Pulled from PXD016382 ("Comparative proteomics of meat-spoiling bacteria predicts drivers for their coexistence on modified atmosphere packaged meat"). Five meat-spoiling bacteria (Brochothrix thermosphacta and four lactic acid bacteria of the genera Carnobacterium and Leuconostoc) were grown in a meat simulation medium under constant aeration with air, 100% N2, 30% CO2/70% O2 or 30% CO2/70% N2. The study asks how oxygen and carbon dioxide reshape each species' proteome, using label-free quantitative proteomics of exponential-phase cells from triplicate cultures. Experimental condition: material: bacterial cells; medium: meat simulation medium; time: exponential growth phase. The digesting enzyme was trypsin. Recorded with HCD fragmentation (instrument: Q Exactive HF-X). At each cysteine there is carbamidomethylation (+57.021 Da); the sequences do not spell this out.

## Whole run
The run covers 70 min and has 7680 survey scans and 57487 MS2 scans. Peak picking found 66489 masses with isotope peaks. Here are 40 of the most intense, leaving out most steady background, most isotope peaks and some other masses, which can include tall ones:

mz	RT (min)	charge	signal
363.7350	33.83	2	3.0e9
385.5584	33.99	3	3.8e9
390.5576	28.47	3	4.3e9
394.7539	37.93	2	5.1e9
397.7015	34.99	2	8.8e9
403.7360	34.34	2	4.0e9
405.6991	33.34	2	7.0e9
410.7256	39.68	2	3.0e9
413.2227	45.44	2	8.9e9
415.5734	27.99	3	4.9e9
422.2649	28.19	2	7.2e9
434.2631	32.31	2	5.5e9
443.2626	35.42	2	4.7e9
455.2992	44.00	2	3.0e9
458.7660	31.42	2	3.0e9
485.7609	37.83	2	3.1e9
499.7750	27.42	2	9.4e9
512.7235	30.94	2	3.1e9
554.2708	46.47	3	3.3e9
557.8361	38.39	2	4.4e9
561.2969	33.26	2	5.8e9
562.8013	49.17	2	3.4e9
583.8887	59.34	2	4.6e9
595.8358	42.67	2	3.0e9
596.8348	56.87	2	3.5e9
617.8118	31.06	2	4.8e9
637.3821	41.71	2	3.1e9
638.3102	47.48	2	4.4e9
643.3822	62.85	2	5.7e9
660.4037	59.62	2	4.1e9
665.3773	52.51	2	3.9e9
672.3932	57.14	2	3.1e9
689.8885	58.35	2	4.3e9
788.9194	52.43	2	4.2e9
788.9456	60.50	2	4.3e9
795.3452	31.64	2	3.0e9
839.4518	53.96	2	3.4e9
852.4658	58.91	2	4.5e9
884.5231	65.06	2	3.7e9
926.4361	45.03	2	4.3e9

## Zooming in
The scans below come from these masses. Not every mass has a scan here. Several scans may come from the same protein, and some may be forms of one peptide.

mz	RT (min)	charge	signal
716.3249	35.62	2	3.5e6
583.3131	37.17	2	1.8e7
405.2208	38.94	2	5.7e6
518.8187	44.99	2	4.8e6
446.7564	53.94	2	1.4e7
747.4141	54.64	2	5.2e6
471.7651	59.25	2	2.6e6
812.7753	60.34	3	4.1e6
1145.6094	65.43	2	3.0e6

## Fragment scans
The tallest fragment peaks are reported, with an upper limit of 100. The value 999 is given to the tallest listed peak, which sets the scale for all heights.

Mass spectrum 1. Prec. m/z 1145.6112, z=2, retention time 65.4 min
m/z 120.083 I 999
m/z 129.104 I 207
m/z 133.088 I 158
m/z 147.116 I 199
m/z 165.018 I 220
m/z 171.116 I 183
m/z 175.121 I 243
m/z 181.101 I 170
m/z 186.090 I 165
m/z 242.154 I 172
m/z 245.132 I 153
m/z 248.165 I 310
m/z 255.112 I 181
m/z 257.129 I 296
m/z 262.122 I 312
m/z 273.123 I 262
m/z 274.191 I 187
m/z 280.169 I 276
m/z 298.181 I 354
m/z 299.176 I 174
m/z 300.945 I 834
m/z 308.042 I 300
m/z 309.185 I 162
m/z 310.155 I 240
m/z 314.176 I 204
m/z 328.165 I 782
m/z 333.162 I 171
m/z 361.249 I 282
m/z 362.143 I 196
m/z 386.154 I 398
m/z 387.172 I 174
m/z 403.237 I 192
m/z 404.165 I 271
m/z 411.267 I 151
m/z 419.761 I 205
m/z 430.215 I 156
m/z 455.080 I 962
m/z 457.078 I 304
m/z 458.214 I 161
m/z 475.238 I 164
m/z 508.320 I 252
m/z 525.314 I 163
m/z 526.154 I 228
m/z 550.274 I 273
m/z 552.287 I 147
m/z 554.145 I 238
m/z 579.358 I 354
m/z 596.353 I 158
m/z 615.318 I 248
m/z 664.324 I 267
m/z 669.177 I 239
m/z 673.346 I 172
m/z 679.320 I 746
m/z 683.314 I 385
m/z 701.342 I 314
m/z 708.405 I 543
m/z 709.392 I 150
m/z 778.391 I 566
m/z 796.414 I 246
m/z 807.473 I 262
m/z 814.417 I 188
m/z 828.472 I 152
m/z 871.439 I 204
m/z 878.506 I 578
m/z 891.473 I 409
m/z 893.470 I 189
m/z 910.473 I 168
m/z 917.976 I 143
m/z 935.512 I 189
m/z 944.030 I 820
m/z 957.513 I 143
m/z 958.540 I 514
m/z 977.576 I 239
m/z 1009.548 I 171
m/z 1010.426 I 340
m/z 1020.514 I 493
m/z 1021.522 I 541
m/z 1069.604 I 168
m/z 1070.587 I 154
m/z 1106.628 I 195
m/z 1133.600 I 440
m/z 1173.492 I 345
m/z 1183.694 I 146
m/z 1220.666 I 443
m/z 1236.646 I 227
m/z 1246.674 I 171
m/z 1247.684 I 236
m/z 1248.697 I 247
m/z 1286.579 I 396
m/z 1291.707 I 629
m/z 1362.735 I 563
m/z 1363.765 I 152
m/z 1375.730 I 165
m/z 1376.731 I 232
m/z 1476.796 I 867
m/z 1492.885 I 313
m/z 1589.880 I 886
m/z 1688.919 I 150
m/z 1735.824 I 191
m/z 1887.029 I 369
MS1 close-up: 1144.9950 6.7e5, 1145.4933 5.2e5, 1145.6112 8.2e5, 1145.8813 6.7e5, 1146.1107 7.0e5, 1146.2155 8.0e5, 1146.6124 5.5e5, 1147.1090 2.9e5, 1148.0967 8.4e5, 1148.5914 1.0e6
Rank 1: AGGSMPTVLNAANEVAVEAFLTK
How sure: 99%
Ions assigned:
immonium F: 120.08
y1-18: 129.10
y1: 147.12
b3: 186.09
y2: 248.17
b4-18: 255.11
int(NAA): 257.13
b4: 273.12
int(PTV-18): 280.17
int(PTV): 298.18
int(LNA): 299.18
y3: 361.25
b5-18: 386.15
b5: 404.17
int(PTVL): 411.27
y4: 508.32
int(PTVLN): 525.31
y5: 579.36
int(PTVLNA): 596.35
a8: 673.35
b8: 701.34
y6: 708.41
b9-18: 796.41
y7: 807.47
b9: 814.42
y8: 878.51
b10-18: 910.47
y18-17^2: 935.51
y18^2: 944.03
y9: 977.58
y19^2: 1009.55
y10: 1106.63
y11: 1220.67
y12: 1291.71
y13: 1362.74
y14: 1476.80
y15: 1589.88
y16: 1688.92
y18: 1887.03

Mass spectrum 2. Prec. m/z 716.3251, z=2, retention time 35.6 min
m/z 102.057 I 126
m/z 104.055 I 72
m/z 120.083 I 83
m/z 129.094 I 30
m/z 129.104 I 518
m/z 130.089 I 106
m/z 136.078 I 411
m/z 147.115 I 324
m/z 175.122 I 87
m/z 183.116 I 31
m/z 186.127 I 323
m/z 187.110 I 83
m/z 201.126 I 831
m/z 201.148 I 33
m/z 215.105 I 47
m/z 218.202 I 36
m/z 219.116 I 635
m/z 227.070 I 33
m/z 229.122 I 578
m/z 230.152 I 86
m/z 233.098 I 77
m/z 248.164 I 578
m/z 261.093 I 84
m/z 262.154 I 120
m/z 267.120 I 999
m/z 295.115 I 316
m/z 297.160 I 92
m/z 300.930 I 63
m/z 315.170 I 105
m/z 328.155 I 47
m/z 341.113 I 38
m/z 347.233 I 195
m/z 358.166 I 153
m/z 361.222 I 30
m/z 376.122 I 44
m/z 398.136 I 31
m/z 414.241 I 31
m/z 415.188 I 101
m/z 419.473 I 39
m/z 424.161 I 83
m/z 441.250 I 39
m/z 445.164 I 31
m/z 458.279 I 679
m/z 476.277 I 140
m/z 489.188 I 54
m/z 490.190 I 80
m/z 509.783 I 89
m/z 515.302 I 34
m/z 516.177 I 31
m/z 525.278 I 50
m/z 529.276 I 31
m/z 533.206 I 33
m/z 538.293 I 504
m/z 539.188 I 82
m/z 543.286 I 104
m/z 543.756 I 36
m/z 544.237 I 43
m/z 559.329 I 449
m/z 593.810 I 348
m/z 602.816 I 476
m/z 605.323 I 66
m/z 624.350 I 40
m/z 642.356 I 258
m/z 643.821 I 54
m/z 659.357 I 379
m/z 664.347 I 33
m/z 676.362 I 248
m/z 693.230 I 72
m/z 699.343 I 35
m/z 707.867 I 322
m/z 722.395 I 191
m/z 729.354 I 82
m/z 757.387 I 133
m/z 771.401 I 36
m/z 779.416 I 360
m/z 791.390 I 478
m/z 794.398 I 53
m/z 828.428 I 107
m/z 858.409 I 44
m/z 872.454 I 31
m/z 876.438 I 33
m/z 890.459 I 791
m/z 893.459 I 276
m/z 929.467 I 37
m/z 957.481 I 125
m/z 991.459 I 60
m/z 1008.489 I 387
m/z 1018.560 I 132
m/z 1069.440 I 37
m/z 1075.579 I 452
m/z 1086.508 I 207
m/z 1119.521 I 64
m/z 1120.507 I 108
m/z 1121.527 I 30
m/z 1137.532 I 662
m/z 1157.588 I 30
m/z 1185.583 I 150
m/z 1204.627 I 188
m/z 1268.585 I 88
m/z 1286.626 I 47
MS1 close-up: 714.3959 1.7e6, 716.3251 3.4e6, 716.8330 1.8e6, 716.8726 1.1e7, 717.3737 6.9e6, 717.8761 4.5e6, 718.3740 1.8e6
Rank 1: YMEDNGYTPVSR
How sure: 99%
Ions assigned:
immonium E: 102.06
immonium M: 104.06
immonium Y: 136.08
y1: 175.12
y2: 262.15
a2: 267.12
b2: 295.12
y3: 361.22
int(MED): 376.12
b3: 424.16
y4-17: 441.25
y4: 458.28
b4: 539.19
y5: 559.33
b6-17: 693.23
y6: 722.40
y7: 779.42
y8-17: 876.44
y8: 893.46
y9-17: 991.46
y9: 1008.49
y10-18: 1119.52
y10-17: 1120.51
y10: 1137.53
y11: 1268.59
Probable second peptide in the scan: DLEGKVDAEEVTK (2+, m/z 716.87): y1 147.12, b2 229.12, y2 248.16, y3 347.23, b3 358.17, b4 415.19, y4 476.28, b5 543.29, y5 605.32, b6 642.36, y6 676.36, b7 757.39, y7 791.39, y8 890.46, y9 1018.56, y10 1075.58, b10 1086.51, b11 1185.58, y11 1204.63, b12 1286.63

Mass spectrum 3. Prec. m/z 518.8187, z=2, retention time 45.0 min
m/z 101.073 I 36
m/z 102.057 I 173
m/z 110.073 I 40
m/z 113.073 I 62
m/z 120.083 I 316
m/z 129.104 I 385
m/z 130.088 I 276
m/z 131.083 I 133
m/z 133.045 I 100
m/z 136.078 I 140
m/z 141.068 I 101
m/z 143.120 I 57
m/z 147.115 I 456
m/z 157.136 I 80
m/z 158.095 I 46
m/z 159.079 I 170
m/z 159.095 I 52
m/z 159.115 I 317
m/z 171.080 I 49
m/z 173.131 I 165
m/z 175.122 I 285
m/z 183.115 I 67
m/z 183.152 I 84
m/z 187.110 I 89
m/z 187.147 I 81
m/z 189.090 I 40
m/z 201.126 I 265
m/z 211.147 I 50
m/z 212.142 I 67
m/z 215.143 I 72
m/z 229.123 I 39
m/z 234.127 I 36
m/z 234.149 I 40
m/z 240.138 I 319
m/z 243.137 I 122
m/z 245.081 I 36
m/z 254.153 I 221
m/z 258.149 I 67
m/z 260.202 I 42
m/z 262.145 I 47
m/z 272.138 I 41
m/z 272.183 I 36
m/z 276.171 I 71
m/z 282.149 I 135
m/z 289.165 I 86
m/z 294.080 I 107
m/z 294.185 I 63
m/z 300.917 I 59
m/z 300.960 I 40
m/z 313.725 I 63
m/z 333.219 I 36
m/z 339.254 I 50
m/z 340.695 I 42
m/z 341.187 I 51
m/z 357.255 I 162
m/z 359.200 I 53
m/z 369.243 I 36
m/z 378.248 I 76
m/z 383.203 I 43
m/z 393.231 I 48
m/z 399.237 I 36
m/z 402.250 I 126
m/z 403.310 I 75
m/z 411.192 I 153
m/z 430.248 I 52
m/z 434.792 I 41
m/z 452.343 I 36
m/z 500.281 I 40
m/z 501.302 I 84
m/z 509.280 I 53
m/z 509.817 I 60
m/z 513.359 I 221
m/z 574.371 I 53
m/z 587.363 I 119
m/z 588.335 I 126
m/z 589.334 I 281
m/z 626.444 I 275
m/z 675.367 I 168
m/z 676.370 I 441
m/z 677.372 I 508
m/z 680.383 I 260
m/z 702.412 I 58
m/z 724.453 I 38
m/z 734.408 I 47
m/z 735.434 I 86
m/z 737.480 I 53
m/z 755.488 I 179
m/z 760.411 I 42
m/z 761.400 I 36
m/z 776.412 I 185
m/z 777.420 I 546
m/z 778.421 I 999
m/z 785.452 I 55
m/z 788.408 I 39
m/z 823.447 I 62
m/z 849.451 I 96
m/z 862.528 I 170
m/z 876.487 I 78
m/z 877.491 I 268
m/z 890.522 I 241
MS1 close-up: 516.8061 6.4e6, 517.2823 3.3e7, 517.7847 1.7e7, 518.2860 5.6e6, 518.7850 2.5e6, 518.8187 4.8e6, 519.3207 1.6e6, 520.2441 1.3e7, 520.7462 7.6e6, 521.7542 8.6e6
Rank 1: [Gln->pyro-Glu]-QGIELRPIK
How sure: 99%
Ions assigned:
immonium Q: 101.07
immonium E: 102.06
y1-18: 129.10
y1-17: 130.09
a2: 141.07
y1: 147.12
a3: 254.15
y2: 260.20
b3: 282.15
y5^2: 313.73
b6^2: 340.70
y3: 357.26
y6-18^2: 369.24
y6^2: 378.25
b4: 411.19
y7^2: 434.79
precursor-18^2: 509.82
y4: 513.36
y5: 626.44
b6: 680.38
y6-18: 737.48
y6: 755.49
b7-17: 760.41
a8: 862.53
b8: 890.52
Probable second peptide in the scan: GTVTSWLNR (2+, m/z 517.28): b2 159.08, y1 175.12, b3 258.15, y2 289.17, b4 359.20, y3 402.25, y4 588.34, y5 675.37, y6 776.41

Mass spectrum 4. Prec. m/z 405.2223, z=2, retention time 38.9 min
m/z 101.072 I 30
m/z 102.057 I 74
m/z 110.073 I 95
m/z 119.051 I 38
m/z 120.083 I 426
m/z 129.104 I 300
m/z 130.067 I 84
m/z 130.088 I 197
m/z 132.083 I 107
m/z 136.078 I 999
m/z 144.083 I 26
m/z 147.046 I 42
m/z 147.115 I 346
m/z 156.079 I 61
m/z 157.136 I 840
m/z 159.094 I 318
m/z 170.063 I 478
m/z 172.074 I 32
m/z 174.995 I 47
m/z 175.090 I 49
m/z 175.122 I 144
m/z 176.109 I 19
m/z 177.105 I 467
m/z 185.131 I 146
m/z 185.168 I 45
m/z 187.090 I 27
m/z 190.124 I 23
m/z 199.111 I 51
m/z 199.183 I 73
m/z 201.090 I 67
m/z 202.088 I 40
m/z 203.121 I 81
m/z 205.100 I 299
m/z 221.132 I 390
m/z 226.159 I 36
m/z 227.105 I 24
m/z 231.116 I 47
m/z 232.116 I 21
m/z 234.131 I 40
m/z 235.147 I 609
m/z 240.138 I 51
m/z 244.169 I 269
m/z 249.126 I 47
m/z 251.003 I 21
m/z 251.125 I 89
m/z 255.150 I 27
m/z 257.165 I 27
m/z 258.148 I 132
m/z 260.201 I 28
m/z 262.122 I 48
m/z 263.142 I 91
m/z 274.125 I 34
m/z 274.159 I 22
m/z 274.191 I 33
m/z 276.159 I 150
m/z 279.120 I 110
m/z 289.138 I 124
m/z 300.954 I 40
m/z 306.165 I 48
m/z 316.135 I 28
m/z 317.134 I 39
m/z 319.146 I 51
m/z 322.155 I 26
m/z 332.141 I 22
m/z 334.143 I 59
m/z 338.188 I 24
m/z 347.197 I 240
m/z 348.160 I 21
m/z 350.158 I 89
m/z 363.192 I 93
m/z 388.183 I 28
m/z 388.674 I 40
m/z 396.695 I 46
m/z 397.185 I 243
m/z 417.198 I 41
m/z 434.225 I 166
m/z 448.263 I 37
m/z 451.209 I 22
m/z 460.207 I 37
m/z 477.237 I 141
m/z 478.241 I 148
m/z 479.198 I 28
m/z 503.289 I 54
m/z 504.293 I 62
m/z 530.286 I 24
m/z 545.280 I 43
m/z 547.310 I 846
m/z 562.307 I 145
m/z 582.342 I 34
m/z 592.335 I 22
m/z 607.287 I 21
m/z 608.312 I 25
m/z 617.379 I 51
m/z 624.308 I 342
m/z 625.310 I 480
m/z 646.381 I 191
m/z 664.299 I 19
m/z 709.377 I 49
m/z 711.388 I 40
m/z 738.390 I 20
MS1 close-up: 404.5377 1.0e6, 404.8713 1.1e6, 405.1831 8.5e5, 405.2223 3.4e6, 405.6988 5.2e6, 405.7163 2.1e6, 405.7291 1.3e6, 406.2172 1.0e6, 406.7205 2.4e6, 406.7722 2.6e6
Rank 1: AIFMAEK
How sure: 99%
Ions assigned:
immonium E: 102.06
immonium F: 120.08
y1-18: 129.10
y1-17: 130.09
y1: 147.12
a2: 157.14
b2: 185.13
y2-18: 258.15
y2: 276.16
y3: 347.20
int(FMA): 350.16
y4: 478.24
y5: 625.31
y6: 738.39

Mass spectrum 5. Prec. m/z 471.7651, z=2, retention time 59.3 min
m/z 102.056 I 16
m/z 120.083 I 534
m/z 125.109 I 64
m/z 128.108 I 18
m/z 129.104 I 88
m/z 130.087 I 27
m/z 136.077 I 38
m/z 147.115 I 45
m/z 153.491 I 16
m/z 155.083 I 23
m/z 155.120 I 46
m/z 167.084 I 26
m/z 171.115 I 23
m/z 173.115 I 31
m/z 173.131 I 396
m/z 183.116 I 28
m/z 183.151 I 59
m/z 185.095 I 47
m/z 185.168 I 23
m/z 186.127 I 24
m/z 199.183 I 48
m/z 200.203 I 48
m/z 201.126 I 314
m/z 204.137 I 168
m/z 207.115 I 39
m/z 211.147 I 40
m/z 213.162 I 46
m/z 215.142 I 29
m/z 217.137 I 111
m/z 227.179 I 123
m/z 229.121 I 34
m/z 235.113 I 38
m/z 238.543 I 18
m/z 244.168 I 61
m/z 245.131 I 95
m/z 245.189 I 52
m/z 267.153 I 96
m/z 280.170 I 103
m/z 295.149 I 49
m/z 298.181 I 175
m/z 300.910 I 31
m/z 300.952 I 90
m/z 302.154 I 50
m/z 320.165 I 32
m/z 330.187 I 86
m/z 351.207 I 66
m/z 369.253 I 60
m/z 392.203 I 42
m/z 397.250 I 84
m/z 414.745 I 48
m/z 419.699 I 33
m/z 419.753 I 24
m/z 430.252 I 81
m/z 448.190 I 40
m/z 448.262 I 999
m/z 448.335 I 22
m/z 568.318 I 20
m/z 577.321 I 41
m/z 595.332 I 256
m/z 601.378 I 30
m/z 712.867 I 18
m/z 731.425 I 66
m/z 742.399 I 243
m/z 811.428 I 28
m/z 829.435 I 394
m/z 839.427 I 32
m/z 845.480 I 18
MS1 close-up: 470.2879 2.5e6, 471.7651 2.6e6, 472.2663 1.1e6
Rank 1: LSFFPFGK
How sure: 99%
Ions assigned:
immonium F: 120.08
y1-18: 129.10
y1-17: 130.09
y1: 147.12
a2: 173.13
b2-18: 183.12
y2-18: 186.13
b2: 201.13
y2: 204.14
int(SF-28): 207.12
int(FP-28): 217.14
int(SF): 235.11
int(FP): 245.13
int(FF-28): 267.15
int(FF): 295.15
int(PFG): 302.15
b3-18: 330.19
y3: 351.21
int(FFP): 392.20
y4-18: 430.25
y4: 448.26
y5: 595.33
y6: 742.40
y7-18: 811.43
y7: 829.44

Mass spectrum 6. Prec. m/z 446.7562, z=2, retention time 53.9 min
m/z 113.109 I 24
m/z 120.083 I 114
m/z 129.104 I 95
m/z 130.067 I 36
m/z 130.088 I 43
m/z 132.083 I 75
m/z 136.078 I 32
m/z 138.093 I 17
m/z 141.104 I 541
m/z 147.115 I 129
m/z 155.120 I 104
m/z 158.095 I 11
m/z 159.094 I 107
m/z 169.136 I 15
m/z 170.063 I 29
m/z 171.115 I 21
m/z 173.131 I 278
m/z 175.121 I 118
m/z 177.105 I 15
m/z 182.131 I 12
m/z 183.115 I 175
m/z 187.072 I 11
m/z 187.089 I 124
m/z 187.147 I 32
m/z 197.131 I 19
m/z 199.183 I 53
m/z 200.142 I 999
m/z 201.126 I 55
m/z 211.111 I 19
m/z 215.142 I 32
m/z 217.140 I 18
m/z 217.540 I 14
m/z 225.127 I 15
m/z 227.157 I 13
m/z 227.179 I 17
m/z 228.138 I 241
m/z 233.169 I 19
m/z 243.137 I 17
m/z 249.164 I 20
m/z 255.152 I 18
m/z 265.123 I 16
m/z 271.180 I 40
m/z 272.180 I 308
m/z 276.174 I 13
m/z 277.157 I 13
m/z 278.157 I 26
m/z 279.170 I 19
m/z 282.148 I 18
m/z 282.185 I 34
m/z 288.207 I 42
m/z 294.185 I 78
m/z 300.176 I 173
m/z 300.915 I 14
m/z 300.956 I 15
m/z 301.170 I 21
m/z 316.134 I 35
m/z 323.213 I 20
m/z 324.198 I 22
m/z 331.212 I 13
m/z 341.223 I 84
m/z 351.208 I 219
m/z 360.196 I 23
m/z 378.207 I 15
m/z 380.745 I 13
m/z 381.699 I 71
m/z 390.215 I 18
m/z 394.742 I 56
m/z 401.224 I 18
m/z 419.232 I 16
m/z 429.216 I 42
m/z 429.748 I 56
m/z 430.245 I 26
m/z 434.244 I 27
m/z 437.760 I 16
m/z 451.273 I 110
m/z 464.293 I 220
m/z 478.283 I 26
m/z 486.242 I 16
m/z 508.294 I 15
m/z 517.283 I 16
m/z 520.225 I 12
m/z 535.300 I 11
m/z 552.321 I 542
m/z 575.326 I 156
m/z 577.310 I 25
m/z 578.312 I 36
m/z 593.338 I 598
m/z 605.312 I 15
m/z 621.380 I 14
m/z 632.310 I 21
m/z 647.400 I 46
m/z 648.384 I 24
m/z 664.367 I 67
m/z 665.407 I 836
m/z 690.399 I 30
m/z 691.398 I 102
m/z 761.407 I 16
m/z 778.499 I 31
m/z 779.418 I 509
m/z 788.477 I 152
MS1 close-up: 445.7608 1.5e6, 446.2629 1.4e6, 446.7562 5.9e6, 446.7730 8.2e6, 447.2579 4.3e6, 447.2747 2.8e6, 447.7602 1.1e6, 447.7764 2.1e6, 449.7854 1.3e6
Rank 1: LWEIGFK
How sure: 99%
Ions assigned:
immonium F: 120.08
y1-18: 129.10
y1-17: 130.09
y1: 147.12
immonium W: 159.09
a2: 272.18
y2-18: 276.17
y2-17: 277.16
y2: 294.19
b2: 300.18
y3: 351.21
y6-17^2: 381.70
y6^2: 390.22
a3: 401.22
b3: 429.22
y4: 464.29
int(WEIG): 486.24
y5-18: 575.33
y5: 593.34
y6-18: 761.41
y6: 779.42
Probable second peptide in the scan: NLLTYLR (2+, m/z 446.77): y1 175.12, b2 228.14, y2 288.21, b3 341.22, y3 451.27, y4 552.32, y5 665.41, y6 778.50

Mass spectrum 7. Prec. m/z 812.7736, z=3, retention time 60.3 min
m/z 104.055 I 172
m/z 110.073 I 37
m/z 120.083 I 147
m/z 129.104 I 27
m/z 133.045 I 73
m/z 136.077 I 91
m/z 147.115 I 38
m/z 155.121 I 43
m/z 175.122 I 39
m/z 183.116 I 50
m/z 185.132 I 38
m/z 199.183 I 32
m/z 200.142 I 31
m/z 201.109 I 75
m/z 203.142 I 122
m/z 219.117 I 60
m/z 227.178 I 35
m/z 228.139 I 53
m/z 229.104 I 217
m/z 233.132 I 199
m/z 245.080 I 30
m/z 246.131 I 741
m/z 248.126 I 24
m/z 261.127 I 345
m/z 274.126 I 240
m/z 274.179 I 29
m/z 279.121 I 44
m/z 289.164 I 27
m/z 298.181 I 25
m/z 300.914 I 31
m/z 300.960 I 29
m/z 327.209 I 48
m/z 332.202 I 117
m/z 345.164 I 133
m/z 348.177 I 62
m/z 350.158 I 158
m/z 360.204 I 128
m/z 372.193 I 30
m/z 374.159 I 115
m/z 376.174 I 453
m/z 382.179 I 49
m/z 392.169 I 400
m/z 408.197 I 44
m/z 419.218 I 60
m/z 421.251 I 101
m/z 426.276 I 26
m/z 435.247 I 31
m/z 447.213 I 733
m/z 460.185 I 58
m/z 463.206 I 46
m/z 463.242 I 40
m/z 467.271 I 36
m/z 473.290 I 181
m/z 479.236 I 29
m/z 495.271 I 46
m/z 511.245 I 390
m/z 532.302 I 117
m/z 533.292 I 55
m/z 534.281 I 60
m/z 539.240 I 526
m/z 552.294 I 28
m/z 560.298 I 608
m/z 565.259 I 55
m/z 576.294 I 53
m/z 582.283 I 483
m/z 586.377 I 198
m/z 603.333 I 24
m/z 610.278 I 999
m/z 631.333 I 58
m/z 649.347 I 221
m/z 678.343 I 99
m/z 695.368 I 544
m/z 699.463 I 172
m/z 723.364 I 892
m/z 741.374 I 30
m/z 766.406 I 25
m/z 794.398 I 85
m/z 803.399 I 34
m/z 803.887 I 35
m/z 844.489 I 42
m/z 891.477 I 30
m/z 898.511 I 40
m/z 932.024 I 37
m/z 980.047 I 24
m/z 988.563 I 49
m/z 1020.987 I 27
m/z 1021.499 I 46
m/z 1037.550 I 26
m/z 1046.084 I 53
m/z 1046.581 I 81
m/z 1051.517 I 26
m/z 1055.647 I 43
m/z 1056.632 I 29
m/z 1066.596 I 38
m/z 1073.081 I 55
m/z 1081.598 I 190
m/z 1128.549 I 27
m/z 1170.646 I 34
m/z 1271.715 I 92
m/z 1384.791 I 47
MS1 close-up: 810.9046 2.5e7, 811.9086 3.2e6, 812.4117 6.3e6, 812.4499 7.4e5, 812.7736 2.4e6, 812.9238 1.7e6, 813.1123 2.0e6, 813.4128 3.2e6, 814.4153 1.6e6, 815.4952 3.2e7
Rank 1: not identified

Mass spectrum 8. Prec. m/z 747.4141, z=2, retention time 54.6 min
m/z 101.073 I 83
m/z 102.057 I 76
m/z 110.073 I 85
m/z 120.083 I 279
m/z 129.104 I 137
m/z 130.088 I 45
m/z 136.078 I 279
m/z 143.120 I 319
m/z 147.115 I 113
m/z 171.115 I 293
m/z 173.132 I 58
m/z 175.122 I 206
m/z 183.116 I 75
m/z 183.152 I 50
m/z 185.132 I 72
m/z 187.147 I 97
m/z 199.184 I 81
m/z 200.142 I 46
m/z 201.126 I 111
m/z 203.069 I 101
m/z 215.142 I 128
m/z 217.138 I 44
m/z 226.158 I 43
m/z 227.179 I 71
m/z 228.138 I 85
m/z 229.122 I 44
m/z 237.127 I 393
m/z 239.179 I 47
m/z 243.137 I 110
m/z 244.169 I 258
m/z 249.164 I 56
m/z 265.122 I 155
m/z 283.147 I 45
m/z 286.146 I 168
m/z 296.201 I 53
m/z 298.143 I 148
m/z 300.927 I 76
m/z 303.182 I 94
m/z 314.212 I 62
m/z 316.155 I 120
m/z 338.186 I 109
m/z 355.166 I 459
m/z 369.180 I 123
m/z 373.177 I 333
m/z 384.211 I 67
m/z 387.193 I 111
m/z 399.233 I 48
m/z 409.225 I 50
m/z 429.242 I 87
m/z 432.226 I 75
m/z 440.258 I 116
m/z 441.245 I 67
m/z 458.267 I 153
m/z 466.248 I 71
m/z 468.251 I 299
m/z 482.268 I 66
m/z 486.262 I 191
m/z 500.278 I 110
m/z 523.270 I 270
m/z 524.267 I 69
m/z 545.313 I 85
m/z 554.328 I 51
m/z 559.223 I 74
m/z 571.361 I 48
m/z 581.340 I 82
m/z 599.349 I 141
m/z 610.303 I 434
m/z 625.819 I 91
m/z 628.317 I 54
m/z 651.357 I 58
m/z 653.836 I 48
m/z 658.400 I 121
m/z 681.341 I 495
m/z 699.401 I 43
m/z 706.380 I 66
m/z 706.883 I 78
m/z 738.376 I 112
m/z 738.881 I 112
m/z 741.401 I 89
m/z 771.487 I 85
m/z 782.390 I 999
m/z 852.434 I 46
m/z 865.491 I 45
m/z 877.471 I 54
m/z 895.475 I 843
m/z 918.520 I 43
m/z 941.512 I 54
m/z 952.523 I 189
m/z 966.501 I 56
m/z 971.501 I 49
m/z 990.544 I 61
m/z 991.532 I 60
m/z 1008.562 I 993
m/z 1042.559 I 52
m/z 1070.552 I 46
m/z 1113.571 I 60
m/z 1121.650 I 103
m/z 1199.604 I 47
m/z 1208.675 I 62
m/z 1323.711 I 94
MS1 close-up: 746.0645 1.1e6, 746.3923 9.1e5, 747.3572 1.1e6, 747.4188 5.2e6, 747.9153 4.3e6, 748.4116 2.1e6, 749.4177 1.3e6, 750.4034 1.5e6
Rank 1: AVDSILLTASGGSFR
How sure: 99%
Ions assigned:
immonium F: 120.08
a2: 143.12
b2: 171.12
int(SI-28): 173.13
y1: 175.12
int(SI-18): 183.12
int(LT-28): 187.15
int(IL-28): 199.18
int(SI): 201.13
int(DS): 203.07
int(LT): 215.14
int(IL): 227.18
b3: 286.15
int(SIL-18): 296.20
int(DSI-18): 298.14
int(SIL): 314.21
int(DSI): 316.16
b4-18: 355.17
b4: 373.18
y3: 409.23
int(DSIL): 429.24
a5: 458.27
y4: 466.25
b5-18: 468.25
b5: 486.26
y5: 523.27
b6-18: 581.34
b6: 599.35
y6: 610.30
y7: 681.34
y8: 782.39
y9-18: 877.47
y9: 895.48
y10-18: 990.54
y10-17: 991.53
y10: 1008.56
y11: 1121.65
y12: 1208.68
y13: 1323.71
Probable second peptide in the scan: TYMTAAGVDMEETVLDTAGHK (3+, m/z 747.36): y1 147.12, b2 265.12, y6 628.32, y7 741.40, y9 941.51, y11 1199.60

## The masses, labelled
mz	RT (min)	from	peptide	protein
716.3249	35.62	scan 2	YMEDNGYTPVSR	Putative disulfide oxidoreductase YuzD (A0A2X0S6Z3)
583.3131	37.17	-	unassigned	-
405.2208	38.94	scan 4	AIFMAEK	N-acetyltransferase (A0A1D2KW54)
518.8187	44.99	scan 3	[Gln->pyro-Glu]-QGIELRPIK	N-acetyltransferase (A0A1D2KW54)
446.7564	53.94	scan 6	LWEIGFK	N-acetyltransferase (A0A1D2KW54)
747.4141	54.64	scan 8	AVDSILLTASGGSFR	dxr
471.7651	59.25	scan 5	LSFFPFGK	YccF family protein (A0A1D2LHJ2)
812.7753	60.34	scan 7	unassigned	-
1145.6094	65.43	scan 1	AGGSMPTVLNAANEVAVEAFLTK	dxr

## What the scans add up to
- Scans 1 and 8: 2 peptides of 1-deoxy-D-xylulose 5-phosphate reductoisomerase (dxr, A0A1D2L3K1). These scans cover residues 162-176 and 313-335 of its 379 residues.
- Scans 3, 4 and 6: 3 peptides of N-acetyltransferase (CNY62_11580, A0A1D2KW54). These scans cover residues 4-12, 19-25 and 47-53 of its 181 residues.